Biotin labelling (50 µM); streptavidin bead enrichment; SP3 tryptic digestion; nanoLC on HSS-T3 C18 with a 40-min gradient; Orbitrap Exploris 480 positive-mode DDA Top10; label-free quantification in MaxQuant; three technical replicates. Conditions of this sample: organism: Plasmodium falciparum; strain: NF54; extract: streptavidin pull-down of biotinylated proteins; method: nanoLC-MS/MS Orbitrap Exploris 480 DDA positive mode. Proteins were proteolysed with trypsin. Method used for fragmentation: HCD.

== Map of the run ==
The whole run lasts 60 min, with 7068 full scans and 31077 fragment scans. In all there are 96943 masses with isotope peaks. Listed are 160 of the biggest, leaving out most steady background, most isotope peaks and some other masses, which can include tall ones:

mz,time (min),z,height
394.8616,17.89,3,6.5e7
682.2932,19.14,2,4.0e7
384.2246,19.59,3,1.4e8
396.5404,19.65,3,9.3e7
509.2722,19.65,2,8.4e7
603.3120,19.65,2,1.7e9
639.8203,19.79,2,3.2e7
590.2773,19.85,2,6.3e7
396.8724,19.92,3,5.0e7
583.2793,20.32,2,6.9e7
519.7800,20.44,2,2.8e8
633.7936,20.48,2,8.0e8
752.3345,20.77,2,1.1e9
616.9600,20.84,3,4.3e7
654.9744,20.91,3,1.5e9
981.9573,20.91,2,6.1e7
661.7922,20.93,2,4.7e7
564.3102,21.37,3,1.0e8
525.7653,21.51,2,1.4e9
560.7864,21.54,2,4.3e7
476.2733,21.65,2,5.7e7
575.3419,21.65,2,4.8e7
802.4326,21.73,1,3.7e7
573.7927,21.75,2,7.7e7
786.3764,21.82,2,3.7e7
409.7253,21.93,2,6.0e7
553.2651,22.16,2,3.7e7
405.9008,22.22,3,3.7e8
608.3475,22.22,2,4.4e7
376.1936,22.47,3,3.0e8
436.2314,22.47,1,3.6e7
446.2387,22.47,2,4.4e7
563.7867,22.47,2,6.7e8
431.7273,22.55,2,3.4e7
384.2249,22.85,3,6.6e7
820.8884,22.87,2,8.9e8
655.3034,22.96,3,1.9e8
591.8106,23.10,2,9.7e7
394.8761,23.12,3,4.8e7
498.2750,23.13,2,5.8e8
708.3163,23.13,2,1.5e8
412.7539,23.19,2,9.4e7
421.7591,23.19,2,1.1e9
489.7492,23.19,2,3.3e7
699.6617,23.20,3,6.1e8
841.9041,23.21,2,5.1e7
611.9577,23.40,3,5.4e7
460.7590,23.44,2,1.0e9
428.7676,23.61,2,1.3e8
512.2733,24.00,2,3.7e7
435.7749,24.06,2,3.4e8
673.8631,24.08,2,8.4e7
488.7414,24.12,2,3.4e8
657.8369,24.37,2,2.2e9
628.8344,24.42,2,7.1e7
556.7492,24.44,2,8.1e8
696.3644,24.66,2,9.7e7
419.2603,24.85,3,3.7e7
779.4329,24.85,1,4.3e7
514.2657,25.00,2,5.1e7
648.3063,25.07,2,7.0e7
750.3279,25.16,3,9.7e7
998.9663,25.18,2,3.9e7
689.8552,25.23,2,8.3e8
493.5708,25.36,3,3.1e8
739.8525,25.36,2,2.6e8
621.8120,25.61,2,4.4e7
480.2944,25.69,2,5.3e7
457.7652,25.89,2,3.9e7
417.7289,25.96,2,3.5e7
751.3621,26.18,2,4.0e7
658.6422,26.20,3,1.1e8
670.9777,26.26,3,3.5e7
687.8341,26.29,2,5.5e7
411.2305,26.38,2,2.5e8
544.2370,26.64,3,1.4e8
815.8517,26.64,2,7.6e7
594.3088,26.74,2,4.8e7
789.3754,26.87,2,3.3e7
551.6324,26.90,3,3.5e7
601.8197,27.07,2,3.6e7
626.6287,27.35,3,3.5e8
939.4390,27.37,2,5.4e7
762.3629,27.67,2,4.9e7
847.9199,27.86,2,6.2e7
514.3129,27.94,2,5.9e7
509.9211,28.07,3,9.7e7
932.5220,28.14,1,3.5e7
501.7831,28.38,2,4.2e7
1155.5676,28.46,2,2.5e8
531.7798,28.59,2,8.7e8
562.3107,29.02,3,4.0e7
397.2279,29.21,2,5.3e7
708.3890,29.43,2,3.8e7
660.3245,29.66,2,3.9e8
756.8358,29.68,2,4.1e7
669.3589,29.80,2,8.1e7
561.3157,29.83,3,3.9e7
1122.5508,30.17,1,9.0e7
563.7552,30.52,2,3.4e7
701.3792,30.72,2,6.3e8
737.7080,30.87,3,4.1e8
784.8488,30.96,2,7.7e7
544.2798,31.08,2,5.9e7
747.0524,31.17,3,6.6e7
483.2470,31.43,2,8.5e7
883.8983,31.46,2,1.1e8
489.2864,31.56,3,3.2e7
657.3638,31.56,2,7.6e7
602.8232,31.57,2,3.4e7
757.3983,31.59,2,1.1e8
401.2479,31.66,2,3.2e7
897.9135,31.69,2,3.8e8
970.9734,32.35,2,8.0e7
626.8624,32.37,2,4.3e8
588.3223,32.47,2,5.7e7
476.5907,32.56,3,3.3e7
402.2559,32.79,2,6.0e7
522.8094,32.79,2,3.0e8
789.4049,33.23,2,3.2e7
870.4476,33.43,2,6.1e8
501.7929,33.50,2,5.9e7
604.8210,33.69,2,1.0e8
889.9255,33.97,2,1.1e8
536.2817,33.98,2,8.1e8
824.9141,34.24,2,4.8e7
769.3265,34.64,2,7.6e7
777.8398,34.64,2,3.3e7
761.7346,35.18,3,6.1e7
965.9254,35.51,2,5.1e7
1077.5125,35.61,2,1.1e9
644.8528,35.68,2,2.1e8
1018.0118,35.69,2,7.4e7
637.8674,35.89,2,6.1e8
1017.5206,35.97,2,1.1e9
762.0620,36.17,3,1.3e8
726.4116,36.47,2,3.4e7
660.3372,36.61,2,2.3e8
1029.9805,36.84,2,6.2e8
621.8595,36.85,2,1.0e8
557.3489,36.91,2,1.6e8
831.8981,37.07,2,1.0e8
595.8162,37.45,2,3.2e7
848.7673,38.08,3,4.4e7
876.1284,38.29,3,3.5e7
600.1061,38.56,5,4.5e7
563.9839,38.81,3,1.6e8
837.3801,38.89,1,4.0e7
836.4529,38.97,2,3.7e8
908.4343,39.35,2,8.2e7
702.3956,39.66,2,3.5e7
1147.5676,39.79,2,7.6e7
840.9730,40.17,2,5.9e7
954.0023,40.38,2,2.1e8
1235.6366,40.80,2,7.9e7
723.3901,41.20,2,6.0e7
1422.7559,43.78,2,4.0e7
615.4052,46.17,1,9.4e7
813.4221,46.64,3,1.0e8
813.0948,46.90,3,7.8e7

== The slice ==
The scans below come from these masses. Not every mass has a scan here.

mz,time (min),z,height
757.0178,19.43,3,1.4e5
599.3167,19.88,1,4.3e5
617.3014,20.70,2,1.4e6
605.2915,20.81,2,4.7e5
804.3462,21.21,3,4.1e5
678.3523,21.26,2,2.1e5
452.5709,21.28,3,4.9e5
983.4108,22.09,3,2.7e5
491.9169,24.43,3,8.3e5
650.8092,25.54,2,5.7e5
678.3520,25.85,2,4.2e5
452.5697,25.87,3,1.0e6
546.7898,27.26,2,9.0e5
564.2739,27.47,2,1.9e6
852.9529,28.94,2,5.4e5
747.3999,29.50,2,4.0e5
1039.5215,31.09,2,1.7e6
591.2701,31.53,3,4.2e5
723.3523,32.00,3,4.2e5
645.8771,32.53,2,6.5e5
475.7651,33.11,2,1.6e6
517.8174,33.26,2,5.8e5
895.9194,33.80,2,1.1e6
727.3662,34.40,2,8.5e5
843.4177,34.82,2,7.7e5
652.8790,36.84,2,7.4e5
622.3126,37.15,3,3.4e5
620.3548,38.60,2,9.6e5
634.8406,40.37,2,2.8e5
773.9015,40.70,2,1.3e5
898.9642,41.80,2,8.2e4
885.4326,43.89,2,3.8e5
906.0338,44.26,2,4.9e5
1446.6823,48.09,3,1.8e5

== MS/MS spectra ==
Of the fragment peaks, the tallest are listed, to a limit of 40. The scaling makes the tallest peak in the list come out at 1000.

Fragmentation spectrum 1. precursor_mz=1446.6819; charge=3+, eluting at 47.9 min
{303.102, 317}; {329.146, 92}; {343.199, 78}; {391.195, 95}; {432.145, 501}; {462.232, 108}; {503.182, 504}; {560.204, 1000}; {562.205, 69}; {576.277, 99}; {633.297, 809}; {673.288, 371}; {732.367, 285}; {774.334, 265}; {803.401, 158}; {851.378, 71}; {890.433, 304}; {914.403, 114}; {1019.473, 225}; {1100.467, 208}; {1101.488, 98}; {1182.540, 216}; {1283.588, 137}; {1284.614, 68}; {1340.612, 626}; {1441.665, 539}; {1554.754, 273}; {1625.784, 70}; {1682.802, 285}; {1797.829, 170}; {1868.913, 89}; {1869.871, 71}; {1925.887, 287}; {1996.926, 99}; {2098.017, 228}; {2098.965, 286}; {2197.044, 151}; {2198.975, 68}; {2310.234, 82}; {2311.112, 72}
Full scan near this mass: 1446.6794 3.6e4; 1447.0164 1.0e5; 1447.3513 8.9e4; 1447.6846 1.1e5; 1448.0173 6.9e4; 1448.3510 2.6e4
Fragment ions: none made
Interpretation: none found

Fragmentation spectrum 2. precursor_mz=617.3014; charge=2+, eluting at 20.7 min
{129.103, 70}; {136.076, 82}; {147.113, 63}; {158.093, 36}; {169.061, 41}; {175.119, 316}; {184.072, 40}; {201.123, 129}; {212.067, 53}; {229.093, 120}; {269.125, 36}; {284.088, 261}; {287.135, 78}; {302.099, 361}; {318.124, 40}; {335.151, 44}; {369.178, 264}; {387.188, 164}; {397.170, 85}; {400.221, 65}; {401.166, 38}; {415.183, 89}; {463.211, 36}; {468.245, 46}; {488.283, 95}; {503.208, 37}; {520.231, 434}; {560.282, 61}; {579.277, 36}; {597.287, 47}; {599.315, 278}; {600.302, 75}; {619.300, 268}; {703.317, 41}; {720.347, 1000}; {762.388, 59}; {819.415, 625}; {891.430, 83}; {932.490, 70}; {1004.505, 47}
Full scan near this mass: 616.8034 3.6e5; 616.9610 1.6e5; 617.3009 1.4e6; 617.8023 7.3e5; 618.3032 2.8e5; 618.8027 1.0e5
Fragment ions: y1 at 175.12, y2 at 335.15, y3 at 463.21, y4 at 520.23, y5 at 619.30, y6 at 720.35, y7 at 819.42, b3 at 302.10, b4 at 415.18, y1-NH3 at 158.09, y2-NH3 at 318.12, y4-NH3 at 503.21, y6-NH3 at 703.32, b2-H2O at 169.06, b3-H2O at 284.09, b4-H2O at 397.17, b6-H2O at 597.29, a4 at 387.19, int VT at 201.12
Interpretation: EGDIVTVGQC(+57.02)R
Assignment confidence: 99%

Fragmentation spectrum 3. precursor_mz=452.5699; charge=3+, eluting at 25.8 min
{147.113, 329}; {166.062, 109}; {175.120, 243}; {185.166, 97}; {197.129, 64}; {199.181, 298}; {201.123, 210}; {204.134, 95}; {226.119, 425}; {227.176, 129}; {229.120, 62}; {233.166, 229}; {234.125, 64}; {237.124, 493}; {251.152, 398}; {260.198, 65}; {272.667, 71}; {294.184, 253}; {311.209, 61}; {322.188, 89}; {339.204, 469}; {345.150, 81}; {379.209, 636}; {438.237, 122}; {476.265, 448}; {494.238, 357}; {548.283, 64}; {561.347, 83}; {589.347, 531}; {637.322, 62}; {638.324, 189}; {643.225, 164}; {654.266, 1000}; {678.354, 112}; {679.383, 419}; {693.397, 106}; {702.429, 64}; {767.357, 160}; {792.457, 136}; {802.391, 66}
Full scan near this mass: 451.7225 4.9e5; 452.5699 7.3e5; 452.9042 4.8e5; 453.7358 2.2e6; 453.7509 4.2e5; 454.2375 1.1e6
Fragment ions: y1 at 175.12, y2 at 322.19, y3 at 379.21, y4 at 494.24, y5 at 654.27, y6 at 767.36, b2 at 251.15, b4 at 476.27, b5 at 589.35, b6 at 702.43, precursor^2 at 678.35, int II-CO at 199.18, int PQ at 226.12, int II at 227.18, int PQI at 339.20
Interpretation: IHPQIIC(+57.02)DGFR
Assignment confidence: 99%

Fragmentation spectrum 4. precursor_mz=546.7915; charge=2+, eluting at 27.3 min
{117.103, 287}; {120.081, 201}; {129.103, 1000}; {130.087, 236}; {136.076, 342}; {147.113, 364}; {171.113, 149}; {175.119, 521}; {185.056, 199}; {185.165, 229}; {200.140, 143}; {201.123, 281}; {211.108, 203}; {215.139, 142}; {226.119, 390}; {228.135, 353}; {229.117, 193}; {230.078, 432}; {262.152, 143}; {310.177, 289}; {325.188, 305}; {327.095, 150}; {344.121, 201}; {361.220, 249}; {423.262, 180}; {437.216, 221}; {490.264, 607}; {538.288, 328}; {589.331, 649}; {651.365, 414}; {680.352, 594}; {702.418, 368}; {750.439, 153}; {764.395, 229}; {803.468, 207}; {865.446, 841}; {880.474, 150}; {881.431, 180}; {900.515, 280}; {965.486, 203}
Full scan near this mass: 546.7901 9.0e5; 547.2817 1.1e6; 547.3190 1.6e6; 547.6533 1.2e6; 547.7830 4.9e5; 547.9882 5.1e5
Fragment ions: y1 at 175.12, y3 at 437.22, y6 at 764.40, y7 at 865.45, b2 at 228.14, b2-NH3 at 211.11, a2 at 200.14, F immonium at 120.08
Interpretation: VQTIVDFDR
Assignment confidence: 95%
Probable co-eluting peptide: KVPQVSTPTLVEVSR [z=3] - y2 at 262.15, y3 at 361.22, y4 at 490.26, y5 at 589.33, y6 at 702.42, y7 at 803.47, y8 at 900.52

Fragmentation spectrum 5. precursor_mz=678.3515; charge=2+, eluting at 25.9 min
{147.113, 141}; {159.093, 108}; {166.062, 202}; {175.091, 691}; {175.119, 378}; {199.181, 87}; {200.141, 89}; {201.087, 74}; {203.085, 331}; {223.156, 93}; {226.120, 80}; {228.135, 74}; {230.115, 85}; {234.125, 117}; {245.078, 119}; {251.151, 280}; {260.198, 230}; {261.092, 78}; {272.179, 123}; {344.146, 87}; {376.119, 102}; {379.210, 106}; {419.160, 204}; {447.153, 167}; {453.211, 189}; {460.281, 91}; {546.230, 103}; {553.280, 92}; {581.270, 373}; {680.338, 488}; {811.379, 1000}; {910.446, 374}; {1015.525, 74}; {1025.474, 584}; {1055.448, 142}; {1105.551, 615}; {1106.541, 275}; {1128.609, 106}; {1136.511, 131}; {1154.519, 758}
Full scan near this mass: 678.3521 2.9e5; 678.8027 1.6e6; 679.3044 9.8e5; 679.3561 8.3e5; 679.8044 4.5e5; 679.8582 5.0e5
The same neutral mass as scan 3, in a different charge state and at about the same time. Recurring here: that scan's b2, y1 and y3.
Fragment ions: y1 at 175.12, y3 at 379.21, y9 at 1105.55, y9^2 at 553.28, b2 at 251.15, a2 at 223.16
Interpretation: IHPQIIC(+57.02)DGFR
Assignment confidence: 90%
Probable co-eluting peptide: AMEDVMVQYDR [z=2] - b2 at 203.09, b4 at 447.15, y3 at 453.21, y4 at 581.27, y5 at 680.34, y6 at 811.38, y7 at 910.45, y8 at 1025.47, y9 at 1154.52

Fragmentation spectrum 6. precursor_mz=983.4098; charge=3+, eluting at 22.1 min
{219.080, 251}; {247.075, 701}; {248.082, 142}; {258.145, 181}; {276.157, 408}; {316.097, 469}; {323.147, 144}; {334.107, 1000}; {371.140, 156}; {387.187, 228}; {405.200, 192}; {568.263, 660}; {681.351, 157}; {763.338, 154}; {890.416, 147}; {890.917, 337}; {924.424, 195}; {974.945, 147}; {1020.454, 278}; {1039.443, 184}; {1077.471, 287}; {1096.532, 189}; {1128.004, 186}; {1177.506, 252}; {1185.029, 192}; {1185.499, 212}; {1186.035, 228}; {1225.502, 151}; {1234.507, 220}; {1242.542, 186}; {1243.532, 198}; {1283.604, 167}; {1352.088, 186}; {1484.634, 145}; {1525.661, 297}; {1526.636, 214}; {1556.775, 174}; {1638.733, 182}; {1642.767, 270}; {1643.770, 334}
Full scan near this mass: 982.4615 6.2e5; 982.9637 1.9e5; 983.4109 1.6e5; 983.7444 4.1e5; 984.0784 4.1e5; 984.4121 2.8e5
Fragment ions: y2 at 276.16, y3 at 405.20, y4 at 568.26, y5 at 681.35, y7 at 924.42, y8 at 1039.44, y12 at 1525.66, y12^2 at 763.34, y13 at 1638.73, y17^2 at 1020.45, y18^2 at 1077.47, y19^2 at 1128.00, y20^2 at 1185.03, y21^2 at 1242.54, b2 at 247.08, b3 at 334.11, y2-H2O at 258.15, y3-H2O at 387.19, b3-H2O at 316.10, a2 at 219.08
Interpretation: MDSMDNTNANDTINDEKDNEIYEEK
Assignment confidence: 99%

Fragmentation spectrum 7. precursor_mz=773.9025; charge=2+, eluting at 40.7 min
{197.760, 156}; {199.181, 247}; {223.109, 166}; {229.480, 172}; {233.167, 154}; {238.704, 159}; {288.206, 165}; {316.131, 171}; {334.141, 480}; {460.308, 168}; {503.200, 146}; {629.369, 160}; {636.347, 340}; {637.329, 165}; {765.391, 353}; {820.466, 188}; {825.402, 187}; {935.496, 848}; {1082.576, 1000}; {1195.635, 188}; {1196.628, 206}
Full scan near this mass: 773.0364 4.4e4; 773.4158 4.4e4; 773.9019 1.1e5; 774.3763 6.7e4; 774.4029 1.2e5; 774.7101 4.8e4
Fragment ions: y2 at 288.21, y5 at 636.35, y6 at 765.39, y8 at 935.50, y9 at 1082.58, y10 at 1195.64, b3-H2O at 334.14, a2 at 223.11, y10 13C at 1196.63
Interpretation: YSTLFGLESFNLR
Assignment confidence: 99%

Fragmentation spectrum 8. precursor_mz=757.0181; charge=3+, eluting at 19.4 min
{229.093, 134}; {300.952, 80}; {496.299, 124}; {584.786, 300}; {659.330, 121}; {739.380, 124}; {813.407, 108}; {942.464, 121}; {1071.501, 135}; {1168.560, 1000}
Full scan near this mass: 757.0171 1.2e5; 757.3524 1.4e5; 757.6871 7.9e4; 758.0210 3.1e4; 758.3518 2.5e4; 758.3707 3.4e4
Fragment ions: y4 at 496.30, y8 at 942.46, y9 at 1071.50, y10 at 1168.56, y10^2 at 584.79, b2 at 229.09
Interpretation: NNEQTSQEAVPEESTEIAHR
Assignment confidence: 90%

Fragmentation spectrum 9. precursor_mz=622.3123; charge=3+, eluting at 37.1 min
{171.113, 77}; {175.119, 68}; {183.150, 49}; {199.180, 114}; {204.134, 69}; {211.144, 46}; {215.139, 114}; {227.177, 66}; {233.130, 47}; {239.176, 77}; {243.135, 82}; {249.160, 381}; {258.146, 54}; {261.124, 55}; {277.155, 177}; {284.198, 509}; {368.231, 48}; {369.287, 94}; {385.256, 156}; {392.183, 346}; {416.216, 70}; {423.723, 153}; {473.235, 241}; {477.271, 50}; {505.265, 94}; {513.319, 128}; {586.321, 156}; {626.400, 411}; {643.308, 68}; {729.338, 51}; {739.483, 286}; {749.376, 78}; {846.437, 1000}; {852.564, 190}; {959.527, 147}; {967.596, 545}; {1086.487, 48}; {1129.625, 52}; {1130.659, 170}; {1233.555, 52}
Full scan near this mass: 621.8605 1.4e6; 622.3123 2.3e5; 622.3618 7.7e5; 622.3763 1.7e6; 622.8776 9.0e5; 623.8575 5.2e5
Fragment ions: y6 at 729.34, y9 at 1086.49, y10 at 1233.56, b2 at 243.14, a2 at 215.14
Interpretation: IEYIIFDEIHC(+57.02)IGDK
Assignment confidence: 90%
Probable co-eluting peptide: IYDLILQPIR [z=2] - y1 at 175.12, b2 at 277.16, y3 at 385.26, b3 at 392.18, b4 at 505.27, y5 at 626.40, y6 at 739.48, y7 at 852.56, y8 at 967.60, y9 at 1130.66

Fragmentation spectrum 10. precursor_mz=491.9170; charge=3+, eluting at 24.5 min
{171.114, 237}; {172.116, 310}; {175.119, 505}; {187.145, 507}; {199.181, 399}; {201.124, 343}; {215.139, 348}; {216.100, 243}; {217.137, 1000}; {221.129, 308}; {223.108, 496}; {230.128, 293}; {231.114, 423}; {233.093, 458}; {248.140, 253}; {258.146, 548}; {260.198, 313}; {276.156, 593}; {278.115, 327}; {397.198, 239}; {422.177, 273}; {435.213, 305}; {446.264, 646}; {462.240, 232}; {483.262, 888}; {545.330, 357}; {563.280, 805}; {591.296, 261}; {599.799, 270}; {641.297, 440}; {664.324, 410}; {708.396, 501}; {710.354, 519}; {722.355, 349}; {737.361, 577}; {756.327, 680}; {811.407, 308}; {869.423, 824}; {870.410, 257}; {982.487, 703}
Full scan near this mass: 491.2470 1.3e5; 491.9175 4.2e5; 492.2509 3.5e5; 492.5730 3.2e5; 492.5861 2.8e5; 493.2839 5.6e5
Fragment ions: y1 at 175.12, y5 at 641.30, y6 at 756.33, y7 at 869.42, y7^2 at 435.21, y8 at 982.49, b2 at 278.12
Interpretation: YNTIILDEAHER
Assignment confidence: 99%

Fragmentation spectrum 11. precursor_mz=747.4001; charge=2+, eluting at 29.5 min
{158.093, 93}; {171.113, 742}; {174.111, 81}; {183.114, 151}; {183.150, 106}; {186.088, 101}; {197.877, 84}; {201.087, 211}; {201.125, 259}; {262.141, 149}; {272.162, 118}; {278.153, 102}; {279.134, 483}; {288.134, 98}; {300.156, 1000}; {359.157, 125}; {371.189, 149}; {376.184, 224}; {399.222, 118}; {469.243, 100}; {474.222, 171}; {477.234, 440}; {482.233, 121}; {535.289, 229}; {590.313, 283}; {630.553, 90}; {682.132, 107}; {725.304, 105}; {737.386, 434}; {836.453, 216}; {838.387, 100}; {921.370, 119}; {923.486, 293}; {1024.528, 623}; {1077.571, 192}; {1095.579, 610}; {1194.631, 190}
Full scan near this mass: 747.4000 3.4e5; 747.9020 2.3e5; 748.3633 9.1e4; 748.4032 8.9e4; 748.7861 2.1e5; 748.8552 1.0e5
Fragment ions: y2 at 262.14, y3 at 376.18, y4 at 477.23, y5 at 590.31, y6 at 737.39, y7 at 836.45, y8 at 923.49, y9 at 1024.53, y10 at 1095.58, y11 at 1194.63, b2 at 171.11, b3 at 300.16, b4 at 399.22, y3-NH3 at 359.16, y10-H2O at 1077.57, a3 at 272.16, int AE at 201.09
Interpretation: VAEVATSVFITNDK
Assignment confidence: 99%

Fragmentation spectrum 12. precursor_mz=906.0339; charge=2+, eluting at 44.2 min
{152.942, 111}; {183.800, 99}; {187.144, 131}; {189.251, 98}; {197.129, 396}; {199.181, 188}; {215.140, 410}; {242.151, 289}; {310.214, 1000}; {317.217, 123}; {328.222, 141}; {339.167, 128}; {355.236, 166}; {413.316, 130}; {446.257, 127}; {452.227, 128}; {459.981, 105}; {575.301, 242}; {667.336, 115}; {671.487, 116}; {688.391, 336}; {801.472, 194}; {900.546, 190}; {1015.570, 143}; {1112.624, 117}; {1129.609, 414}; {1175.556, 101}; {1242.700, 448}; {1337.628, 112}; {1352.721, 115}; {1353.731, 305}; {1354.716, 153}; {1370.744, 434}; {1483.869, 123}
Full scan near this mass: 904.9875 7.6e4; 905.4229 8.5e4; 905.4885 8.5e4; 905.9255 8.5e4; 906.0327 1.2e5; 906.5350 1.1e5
Fragment ions: y3 at 317.22, y4 at 446.26, y5 at 575.30, y6 at 688.39, y7 at 801.47, y8 at 900.55, y9 at 1015.57, y10 at 1129.61, y11 at 1242.70, y12 at 1370.74, b2 at 215.14, b3 at 328.22, y12-H2O at 1352.72, y12-NH3 at 1353.73, b2-H2O at 197.13, b3-H2O at 310.21, a2 at 187.14, int IQ at 242.15, int LIQ at 355.24
Interpretation: ITLIQLNDVLIEEGIK
Assignment confidence: 99%

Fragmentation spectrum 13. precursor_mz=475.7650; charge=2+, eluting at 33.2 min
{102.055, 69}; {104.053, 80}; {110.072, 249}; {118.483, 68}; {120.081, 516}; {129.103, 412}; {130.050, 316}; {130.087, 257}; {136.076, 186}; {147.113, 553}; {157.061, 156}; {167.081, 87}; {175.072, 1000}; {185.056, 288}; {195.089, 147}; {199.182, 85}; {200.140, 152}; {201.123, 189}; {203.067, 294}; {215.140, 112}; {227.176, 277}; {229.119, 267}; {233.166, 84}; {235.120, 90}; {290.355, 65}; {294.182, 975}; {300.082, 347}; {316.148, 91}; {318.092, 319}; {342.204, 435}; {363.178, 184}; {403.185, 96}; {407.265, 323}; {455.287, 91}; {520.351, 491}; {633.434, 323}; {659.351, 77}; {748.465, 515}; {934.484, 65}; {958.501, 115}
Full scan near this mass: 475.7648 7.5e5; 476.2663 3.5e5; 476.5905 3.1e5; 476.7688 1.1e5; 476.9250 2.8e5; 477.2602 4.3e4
Fragment ions: y1 at 147.11, y2 at 294.18, y3 at 407.27, y4 at 520.35, y5 at 633.43, y6 at 748.47, b2 at 203.07, b3 at 318.09, y1-H2O at 129.10, y1-NH3 at 130.09, b2-H2O at 185.06, b3-H2O at 300.08, a2 at 175.07, int IL-CO at 199.18, int DI-CO at 201.12, int IL at 227.18, int DI at 229.12, int SDI at 316.15, int DIL at 342.20, int DILI at 455.29, F immonium at 120.08
Interpretation: DSDILIFK
Assignment confidence: 99%

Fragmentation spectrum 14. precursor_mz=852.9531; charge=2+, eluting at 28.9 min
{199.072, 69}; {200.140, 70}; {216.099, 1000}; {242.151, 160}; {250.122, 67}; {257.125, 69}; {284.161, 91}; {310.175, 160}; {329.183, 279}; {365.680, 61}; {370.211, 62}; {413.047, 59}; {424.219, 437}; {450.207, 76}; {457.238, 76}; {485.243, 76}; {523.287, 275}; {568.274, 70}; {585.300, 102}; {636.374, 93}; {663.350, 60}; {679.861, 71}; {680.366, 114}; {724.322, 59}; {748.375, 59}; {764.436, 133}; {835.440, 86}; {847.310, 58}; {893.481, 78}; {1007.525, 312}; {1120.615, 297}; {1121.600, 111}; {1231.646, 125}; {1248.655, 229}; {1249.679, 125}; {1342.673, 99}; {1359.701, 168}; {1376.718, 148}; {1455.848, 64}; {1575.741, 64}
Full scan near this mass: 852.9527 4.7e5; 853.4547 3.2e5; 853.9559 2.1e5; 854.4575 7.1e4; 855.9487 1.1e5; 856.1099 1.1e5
Fragment ions: y2 at 310.18, y3 at 424.22, y4 at 523.29, y5 at 636.37, y6 at 764.44, y7 at 893.48, y8 at 1007.53, y9 at 1120.62, y10 at 1248.66, y11 at 1376.72, b2 at 216.10, b3 at 329.18, b4 at 457.24, b5 at 585.30, y10-NH3 at 1231.65, y11-NH3 at 1359.70, y11-H2O^2 at 679.86, b2-NH3 at 199.07, b5-NH3 at 568.27, b6-H2O at 680.37, int IQ at 242.15, int QQ at 257.13, int IQQ at 370.21
Interpretation: TNIQQLNEQLVNYK
Assignment confidence: 99%

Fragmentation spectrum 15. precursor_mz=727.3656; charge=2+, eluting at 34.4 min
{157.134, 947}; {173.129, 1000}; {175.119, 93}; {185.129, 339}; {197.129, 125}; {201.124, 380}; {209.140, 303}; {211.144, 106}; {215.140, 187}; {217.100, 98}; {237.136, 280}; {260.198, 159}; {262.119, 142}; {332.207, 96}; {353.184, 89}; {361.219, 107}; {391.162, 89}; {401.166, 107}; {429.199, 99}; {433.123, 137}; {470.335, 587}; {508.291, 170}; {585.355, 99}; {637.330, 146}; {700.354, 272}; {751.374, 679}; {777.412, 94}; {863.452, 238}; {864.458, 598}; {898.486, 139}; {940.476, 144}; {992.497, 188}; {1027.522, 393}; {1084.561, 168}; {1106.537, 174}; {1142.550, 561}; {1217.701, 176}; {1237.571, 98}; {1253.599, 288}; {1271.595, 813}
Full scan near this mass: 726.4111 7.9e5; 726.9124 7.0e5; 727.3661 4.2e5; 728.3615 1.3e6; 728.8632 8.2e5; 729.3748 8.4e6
Fragment ions: y2 at 260.20, y4 at 470.34, y5 at 585.36, y7 at 863.45, y8 at 992.50, y9 at 1106.54, y10 at 1253.60, b2 at 201.12, a2 at 173.13, int FNE at 391.16
Interpretation: SIFNEYDDPILK
Assignment confidence: 99%

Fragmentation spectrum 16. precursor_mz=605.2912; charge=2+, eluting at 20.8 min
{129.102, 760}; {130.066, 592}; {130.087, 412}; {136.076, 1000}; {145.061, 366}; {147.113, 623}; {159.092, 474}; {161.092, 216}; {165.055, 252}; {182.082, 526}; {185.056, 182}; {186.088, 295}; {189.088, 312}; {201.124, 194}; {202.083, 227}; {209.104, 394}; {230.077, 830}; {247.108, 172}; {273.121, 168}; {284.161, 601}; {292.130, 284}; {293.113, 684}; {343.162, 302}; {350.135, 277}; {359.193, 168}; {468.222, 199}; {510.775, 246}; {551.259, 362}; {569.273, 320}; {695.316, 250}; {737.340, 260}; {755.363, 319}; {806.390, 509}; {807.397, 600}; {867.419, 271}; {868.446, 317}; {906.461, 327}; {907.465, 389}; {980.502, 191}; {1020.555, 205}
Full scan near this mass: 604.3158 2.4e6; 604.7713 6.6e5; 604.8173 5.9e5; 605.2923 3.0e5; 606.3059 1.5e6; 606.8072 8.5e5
Fragment ions: y1 at 147.11, y7 at 867.42, y8 at 980.50, b2 at 230.08, b3 at 343.16, y1-H2O at 129.10, y1-NH3 at 130.09, a2 at 202.08, Y immonium at 136.08
Interpretation: NDINYENLSK
Assignment confidence: 90%

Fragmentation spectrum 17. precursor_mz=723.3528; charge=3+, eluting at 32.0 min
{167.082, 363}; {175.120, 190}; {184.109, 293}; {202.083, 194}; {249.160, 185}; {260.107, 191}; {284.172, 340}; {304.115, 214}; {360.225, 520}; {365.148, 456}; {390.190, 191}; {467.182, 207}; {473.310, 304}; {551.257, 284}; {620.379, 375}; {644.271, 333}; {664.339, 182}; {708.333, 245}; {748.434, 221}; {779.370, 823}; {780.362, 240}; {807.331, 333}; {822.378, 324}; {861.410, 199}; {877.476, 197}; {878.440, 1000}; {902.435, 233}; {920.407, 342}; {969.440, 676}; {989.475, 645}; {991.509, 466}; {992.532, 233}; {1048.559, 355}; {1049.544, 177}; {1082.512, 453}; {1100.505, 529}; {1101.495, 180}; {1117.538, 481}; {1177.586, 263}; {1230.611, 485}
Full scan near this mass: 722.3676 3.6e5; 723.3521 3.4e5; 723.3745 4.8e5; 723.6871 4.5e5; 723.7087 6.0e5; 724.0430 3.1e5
Fragment ions: y2 at 284.17, y7 at 902.44, y8 at 989.48, y9 at 1117.54, y10 at 1230.61, b2 at 260.11, y9-NH3 at 1100.51, b6-H2O at 644.27, b7-H2O at 807.33, b8-H2O at 920.41, int STD at 304.12, int STDY at 467.18
Interpretation: QMVSTDYIIQSNDFIEHK
Assignment confidence: 90%

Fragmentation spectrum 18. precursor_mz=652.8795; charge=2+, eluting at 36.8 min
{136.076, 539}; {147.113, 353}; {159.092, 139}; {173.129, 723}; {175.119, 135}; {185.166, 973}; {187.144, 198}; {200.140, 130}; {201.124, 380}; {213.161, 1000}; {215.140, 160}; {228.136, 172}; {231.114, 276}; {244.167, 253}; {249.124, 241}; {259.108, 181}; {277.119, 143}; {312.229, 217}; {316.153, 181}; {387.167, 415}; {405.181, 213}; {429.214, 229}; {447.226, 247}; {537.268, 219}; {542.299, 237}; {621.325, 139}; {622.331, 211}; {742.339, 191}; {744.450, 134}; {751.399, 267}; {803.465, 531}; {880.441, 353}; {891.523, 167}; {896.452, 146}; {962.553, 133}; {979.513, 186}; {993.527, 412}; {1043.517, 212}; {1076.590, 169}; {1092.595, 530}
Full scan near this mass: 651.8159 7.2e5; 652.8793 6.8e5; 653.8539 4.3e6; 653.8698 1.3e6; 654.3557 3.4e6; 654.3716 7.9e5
Fragment ions: y1 at 147.11, y4 at 537.27, y6 at 751.40, y7 at 880.44, y8 at 993.53, y9 at 1092.60, b2 at 213.16, b3 at 312.23, a2 at 185.17
Interpretation: VLVLETLNFEK
Assignment confidence: 99%

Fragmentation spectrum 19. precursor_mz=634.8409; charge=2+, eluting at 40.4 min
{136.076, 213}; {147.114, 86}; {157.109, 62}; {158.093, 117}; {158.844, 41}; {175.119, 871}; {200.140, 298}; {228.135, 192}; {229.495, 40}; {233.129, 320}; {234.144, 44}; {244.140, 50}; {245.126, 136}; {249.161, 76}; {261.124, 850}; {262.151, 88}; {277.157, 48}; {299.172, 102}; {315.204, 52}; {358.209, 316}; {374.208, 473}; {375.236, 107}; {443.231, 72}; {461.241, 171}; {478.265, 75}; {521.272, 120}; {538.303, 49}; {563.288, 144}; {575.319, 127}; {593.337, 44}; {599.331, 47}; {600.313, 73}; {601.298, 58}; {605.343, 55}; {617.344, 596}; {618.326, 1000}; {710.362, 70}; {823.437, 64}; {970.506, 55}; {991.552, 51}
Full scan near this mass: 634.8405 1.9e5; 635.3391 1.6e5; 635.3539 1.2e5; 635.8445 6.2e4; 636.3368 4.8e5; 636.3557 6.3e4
Fragment ions: y1 at 147.11, y2 at 234.14, y5 at 563.29, y6 at 710.36, y7 at 823.44, y8 at 970.51, y9^2 at 521.27, b2 at 228.14, b3 at 299.17, a2 at 200.14
Interpretation: NLAFLFPTMSK
Assignment confidence: 95%

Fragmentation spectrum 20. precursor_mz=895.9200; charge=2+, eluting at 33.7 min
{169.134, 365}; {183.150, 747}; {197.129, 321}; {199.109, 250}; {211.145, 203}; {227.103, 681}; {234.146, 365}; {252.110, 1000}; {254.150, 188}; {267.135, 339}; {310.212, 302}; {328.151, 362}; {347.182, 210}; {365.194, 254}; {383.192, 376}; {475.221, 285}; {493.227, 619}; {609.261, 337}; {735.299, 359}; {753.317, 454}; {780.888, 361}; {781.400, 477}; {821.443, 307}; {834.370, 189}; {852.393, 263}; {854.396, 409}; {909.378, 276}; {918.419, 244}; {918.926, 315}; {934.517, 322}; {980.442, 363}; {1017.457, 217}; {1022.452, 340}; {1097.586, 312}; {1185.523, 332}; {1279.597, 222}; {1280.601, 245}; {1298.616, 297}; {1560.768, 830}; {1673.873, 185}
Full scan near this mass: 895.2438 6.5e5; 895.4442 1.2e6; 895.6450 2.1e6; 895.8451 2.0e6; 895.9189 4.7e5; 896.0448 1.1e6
Fragment ions: y2 at 267.14, y4 at 493.23, b7 at 909.38, b8 at 1022.45, b9 at 1185.52, b10 at 1298.62, y4-H2O at 475.22, b10-H2O at 1280.60
Interpretation: QEHQEEQIYLPETF
Assignment confidence: 90%

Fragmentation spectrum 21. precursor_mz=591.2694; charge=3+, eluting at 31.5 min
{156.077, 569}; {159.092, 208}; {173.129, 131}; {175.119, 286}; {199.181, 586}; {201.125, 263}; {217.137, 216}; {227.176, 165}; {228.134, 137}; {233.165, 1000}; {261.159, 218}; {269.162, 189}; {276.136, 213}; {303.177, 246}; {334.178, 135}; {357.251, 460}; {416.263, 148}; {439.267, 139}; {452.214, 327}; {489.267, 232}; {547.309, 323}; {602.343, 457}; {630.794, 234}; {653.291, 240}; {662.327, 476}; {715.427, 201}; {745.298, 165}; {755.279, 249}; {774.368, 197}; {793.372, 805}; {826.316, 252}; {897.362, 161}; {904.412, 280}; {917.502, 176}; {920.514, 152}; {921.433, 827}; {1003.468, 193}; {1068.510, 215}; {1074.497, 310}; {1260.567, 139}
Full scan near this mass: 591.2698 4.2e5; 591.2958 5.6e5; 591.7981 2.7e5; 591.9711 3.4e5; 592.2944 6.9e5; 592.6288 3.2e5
Fragment ions: y1 at 156.08, y2 at 269.16, y4 at 439.27, b6 at 755.28, b7 at 826.32, b8 at 897.36
Interpretation: DMHEQNAAC(+57.02)LYGLIH
Assignment confidence: 90%

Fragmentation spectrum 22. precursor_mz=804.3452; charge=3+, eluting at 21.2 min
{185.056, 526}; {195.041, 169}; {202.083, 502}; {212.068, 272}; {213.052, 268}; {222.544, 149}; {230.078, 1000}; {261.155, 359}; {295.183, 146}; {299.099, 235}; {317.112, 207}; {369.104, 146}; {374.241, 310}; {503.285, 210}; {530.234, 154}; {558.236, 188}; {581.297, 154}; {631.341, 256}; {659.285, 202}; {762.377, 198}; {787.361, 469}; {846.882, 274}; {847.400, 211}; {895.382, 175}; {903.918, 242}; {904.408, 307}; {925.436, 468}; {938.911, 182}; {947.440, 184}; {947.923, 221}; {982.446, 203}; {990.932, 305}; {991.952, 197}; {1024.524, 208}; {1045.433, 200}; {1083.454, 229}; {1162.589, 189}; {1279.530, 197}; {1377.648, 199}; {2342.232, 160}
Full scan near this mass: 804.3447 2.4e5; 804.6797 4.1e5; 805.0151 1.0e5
Fragment ions: y2 at 261.16, y3 at 374.24, y4 at 503.29, y5 at 631.34, y6 at 762.38, y7 at 925.44, y8 at 1024.52, y9^2 at 581.30, y11 at 1377.65, y14^2 at 846.88, y15^2 at 903.92, y16^2 at 947.44, y17^2 at 990.93, b2 at 230.08, b3 at 317.11, y15-NH3^2 at 895.38, y16-NH3^2 at 938.91, b2-H2O at 212.07, b2-NH3 at 213.05, b3-H2O at 299.10, a2 at 202.08
Interpretation: DNSNSSNSNNSEHVYMQELNK
Assignment confidence: 99%

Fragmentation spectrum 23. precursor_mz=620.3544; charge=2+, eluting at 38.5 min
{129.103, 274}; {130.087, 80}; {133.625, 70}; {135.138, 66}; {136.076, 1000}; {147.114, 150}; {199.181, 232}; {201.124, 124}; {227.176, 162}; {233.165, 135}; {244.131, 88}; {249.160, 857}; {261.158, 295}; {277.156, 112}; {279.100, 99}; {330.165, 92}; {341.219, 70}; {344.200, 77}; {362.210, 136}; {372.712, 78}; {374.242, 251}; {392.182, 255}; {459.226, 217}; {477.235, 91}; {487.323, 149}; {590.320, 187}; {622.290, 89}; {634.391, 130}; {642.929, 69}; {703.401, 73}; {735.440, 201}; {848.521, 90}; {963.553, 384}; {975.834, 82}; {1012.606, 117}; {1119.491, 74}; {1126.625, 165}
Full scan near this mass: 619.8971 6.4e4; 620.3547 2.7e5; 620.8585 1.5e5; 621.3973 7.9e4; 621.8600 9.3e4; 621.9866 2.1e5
Fragment ions: y1 at 147.11, y2 at 261.16, y3 at 374.24, y4 at 487.32, y5 at 634.39, y6 at 735.44, y7 at 848.52, y8 at 963.55, y9 at 1126.63, b2 at 277.16, b3 at 392.18, y1-H2O at 129.10, y1-NH3 at 130.09, y2-NH3 at 244.13, a2 at 249.16, int IL-CO at 199.18, int IL at 227.18, int YD at 279.10, int DLT at 330.17, int ILN at 341.22, int LTF-H2O at 344.20, int LTF at 362.21, int DLTF at 477.24, Y immonium at 136.08
Interpretation: IYDLTFILNK
Assignment confidence: 99%

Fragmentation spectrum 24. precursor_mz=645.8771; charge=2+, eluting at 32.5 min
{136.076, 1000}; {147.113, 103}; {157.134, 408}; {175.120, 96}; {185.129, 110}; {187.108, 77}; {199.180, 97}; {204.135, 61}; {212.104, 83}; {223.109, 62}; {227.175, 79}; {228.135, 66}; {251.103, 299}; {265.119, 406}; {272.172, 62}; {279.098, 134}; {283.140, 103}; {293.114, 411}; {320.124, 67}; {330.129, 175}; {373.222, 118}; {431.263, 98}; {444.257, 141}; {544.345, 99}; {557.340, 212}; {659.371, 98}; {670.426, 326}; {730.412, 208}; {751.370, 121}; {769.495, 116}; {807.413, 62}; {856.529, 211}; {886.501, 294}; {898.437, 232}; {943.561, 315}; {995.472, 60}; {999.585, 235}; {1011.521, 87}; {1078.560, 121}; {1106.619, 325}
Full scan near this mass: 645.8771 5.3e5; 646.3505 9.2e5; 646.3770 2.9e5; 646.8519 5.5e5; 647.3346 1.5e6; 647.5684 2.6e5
Fragment ions: y1 at 175.12, y2 at 272.17, y3 at 373.22, y4 at 444.26, y5 at 557.34, y6 at 670.43, y7 at 769.50, y8 at 856.53, y9 at 943.56, y10 at 1106.62, b2 at 185.13, a2 at 157.13, int SV at 187.11, int LL-CO at 199.18, int YS-CO at 223.11, int LL at 227.18, int YS at 251.10, Y immonium at 136.08
Interpretation: AIYSSVLLATPR
Assignment confidence: 99%
Probable co-eluting peptide: YELGVADINLGK [z=2] - y1 at 147.11, y2 at 204.14, b2 at 293.11, y4 at 431.26, y5 at 544.35, y6 at 659.37, y7 at 730.41, y9 at 886.50, y10 at 999.59

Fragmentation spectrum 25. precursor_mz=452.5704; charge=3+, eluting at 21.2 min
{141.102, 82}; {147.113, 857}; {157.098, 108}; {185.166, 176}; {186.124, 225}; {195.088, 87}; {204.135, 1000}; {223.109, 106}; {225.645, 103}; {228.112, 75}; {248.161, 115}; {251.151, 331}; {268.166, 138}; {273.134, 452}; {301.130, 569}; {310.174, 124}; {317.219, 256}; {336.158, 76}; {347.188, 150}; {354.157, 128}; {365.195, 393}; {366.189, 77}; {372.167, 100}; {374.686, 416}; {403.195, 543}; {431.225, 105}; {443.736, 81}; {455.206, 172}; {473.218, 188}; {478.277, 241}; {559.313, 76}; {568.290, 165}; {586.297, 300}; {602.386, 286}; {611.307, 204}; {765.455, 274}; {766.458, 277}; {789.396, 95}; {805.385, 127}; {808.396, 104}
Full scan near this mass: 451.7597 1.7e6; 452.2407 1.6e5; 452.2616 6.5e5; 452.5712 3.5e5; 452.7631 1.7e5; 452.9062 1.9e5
Fragment ions: y1 at 147.11, y2 at 310.17, b2 at 251.15, b3 at 365.20, b4 at 478.28, b3-H2O at 347.19
Interpretation: IHNIPEDNLYK
Assignment confidence: 98%

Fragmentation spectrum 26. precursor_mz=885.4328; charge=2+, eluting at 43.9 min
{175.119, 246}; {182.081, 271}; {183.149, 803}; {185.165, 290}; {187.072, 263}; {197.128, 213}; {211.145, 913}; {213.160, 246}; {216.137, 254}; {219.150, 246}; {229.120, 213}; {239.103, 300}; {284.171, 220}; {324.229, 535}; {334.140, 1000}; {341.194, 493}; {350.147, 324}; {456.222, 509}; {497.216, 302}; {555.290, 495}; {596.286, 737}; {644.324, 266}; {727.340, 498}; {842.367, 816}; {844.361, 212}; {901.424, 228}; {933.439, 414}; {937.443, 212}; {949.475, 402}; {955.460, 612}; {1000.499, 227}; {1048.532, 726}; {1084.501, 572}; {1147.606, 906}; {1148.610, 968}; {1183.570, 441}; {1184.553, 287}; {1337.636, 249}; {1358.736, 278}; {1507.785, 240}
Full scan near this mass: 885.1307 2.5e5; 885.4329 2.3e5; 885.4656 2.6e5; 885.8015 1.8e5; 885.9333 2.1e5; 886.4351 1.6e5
Fragment ions: y1 at 182.08, y2 at 239.10, y8 at 933.44, y12 at 1337.64, b2 at 187.07, b3 at 334.14
Interpretation: ADFVGFSIPDHFVVGY
Assignment confidence: 85%

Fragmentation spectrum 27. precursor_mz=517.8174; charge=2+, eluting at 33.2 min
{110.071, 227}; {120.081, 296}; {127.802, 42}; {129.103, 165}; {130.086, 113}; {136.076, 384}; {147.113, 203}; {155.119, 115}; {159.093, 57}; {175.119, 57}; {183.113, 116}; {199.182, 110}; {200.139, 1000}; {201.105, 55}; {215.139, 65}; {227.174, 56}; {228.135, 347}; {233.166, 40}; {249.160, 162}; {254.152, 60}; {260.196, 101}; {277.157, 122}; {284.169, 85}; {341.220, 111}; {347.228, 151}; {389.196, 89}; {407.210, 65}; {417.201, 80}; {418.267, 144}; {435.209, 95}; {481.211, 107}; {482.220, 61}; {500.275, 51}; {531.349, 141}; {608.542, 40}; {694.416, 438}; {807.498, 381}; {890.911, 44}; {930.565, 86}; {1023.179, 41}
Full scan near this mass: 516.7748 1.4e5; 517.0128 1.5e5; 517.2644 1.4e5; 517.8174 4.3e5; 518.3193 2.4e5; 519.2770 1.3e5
Fragment ions: y1 at 147.11, y2 at 260.20, y3 at 347.23, y4 at 418.27, y5 at 531.35, y6 at 694.42, y7 at 807.50, b2 at 228.14, b3 at 341.22, y1-H2O at 129.10, y1-NH3 at 130.09, a2 at 200.14, int LI-CO at 199.18, int LI at 227.17, int IY-CO at 249.16, int IY at 277.16, Y immonium at 136.08
Interpretation: NLIYIASLK
Assignment confidence: 99%

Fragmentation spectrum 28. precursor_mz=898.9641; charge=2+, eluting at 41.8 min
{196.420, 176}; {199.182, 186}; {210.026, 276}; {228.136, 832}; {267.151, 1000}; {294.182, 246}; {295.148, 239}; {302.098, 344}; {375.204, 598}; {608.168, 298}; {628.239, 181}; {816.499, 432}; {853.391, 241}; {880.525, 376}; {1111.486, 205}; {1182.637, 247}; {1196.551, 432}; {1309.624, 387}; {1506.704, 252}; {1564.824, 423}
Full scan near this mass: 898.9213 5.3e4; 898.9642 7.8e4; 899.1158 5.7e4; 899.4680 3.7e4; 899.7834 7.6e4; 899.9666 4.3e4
Fragment ions: y10 at 1196.55, y11 at 1309.62, b2 at 228.14, b3 at 375.20
Interpretation: LNFILETLNENFSDK
Assignment confidence: 90%

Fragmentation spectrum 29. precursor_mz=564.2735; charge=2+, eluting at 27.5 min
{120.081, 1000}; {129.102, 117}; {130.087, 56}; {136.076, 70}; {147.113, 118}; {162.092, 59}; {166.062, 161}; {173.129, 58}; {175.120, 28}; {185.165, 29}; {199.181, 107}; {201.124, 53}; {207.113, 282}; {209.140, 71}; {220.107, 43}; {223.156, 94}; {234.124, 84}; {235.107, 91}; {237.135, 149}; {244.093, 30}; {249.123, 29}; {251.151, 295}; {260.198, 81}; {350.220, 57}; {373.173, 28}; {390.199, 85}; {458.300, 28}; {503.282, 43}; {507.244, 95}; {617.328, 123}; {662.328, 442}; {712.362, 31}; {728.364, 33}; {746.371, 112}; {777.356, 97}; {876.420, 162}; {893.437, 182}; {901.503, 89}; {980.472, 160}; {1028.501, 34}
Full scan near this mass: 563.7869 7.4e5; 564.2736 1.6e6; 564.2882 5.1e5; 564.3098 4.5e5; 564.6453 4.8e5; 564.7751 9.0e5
Fragment ions: y1 at 147.11, y3 at 390.20, y4 at 503.28, y5 at 617.33, y6 at 746.37, y7 at 893.44, y8 at 980.47, b2 at 235.11, y1-H2O at 129.10, y1-NH3 at 130.09, y3-NH3 at 373.17, y6-H2O at 728.36, y7-NH3 at 876.42, a2 at 207.11, int EN at 244.09, F immonium at 120.08
Interpretation: FSFENLNEK
Assignment confidence: 99%

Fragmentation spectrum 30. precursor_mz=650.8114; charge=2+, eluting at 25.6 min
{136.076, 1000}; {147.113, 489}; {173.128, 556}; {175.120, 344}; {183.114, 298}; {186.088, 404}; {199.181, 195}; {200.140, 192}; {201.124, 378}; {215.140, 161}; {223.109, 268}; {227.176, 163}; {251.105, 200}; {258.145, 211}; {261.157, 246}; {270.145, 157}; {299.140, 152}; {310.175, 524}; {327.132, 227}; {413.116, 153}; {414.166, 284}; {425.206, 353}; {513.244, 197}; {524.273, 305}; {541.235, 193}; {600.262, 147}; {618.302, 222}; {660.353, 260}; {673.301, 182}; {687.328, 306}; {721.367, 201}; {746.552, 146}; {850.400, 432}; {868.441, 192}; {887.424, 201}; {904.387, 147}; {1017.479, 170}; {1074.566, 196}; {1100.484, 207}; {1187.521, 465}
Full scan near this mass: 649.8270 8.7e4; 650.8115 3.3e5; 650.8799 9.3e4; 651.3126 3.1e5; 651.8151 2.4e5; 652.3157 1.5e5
Fragment ions: y1 at 147.11, y2 at 310.18, y3 at 425.21, y4 at 524.27, y5 at 687.33, y6 at 850.40, y8 at 1100.48, y9 at 1187.52, b2 at 201.12, b2-H2O at 183.11, b3-H2O at 270.15, a2 at 173.13, int SY-CO at 223.11, int SY at 251.11, int YY-CO at 299.14, int YY at 327.13, int SYY at 414.17, Y immonium at 136.08
Interpretation: ISSYYYVDYK
Assignment confidence: 99%

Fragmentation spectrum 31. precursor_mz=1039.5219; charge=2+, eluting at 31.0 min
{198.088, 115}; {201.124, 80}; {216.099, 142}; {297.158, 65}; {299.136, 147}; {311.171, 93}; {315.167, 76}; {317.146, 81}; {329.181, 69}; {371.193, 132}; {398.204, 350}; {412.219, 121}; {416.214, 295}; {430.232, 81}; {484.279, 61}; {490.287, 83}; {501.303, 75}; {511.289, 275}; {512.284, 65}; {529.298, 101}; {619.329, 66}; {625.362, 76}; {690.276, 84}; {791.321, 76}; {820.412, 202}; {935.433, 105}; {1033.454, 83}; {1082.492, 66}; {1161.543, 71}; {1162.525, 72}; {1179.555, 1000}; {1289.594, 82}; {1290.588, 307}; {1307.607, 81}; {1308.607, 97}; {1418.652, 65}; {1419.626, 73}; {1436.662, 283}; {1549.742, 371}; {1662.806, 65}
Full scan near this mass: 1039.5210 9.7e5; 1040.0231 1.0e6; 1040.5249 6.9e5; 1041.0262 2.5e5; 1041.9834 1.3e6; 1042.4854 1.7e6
Fragment ions: y4 at 490.29, y5 at 619.33, y7 at 820.41, y8 at 935.43, y9 at 1082.49, y10 at 1179.56, y11 at 1307.61, y12 at 1436.66, y13 at 1549.74, y14 at 1662.81, b2 at 201.12, b3 at 315.17, b4 at 416.21, b5 at 529.30, y10-H2O at 1161.54, y10-NH3 at 1162.53, y11-H2O at 1289.59, y11-NH3 at 1290.59, y12-H2O at 1418.65, y12-NH3 at 1419.63, b3-H2O at 297.16, b4-H2O at 398.20, b5-H2O at 511.29, b6-NH3 at 625.36, a5 at 501.30, int TN-H2O at 198.09, int TN at 216.10, int TNT-H2O at 299.14, int NTI-H2O at 311.17, int TNT at 317.15, int NTI at 329.18, int LEQ at 371.19, int TNTI at 430.23, int ILEQ at 484.28, int PFDSNE at 690.28, y11 13C at 1308.61
Interpretation: VTNTILEQPFDSNETIEK
Assignment confidence: 99%

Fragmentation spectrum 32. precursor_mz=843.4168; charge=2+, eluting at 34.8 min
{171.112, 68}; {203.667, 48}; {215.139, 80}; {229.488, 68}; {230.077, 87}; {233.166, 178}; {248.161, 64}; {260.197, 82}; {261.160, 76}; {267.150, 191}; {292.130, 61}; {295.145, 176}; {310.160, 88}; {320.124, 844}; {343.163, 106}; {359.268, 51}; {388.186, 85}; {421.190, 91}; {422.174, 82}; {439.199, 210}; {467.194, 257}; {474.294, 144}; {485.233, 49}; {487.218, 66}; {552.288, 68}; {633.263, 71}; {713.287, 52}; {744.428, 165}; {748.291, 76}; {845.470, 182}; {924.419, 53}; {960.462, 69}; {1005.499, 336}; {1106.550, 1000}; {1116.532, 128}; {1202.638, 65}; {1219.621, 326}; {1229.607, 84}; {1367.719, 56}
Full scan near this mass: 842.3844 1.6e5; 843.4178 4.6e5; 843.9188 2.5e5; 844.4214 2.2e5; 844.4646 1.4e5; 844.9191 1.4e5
Fragment ions: y2 at 260.20, y3 at 359.27, y4 at 474.29, y7 at 744.43, y8 at 845.47, y9 at 1005.50, y10 at 1106.55, y11 at 1219.62, b3 at 320.12, b4 at 467.19, a3 at 292.13, a4 at 439.20, int IT at 215.14, int FI-CO at 233.17, int FI at 261.16, int FF-CO at 267.15, int FF at 295.15
Interpretation: GDFFITC(+57.02)TGNVDVIK
Assignment confidence: 99%

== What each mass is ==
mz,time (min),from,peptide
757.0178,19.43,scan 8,NNEQTSQEAVPEESTEIAHR
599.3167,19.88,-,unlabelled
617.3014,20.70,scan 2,EGDIVTVGQC(+57.02)R
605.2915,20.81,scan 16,NDINYENLSK
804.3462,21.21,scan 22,DNSNSSNSNNSEHVYMQELNK
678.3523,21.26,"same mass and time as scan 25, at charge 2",IHNIPEDNLYK
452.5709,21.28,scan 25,IHNIPEDNLYK
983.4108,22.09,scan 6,MDSMDNTNANDTINDEKDNEIYEEK
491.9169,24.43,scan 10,YNTIILDEAHER
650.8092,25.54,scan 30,ISSYYYVDYK
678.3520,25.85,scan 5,IHPQIIC(+57.02)DGFR
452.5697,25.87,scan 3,IHPQIIC(+57.02)DGFR
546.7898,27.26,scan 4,VQTIVDFDR
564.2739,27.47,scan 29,FSFENLNEK
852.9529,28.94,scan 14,TNIQQLNEQLVNYK
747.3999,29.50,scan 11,VAEVATSVFITNDK
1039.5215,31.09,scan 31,VTNTILEQPFDSNETIEK
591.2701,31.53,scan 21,DMHEQNAAC(+57.02)LYGLIH
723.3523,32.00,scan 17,QMVSTDYIIQSNDFIEHK
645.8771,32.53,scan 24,AIYSSVLLATPR
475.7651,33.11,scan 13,DSDILIFK
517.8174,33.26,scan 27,NLIYIASLK
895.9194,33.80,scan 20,QEHQEEQIYLPETF
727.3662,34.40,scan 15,SIFNEYDDPILK
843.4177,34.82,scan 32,GDFFITC(+57.02)TGNVDVIK
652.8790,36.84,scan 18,VLVLETLNFEK
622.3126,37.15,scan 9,IEYIIFDEIHC(+57.02)IGDK
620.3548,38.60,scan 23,IYDLTFILNK
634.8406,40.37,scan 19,NLAFLFPTMSK
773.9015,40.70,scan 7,YSTLFGLESFNLR
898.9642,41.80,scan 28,LNFILETLNENFSDK
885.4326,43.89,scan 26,ADFVGFSIPDHFVVGY
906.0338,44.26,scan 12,ITLIQLNDVLIEEGIK
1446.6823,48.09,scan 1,unlabelled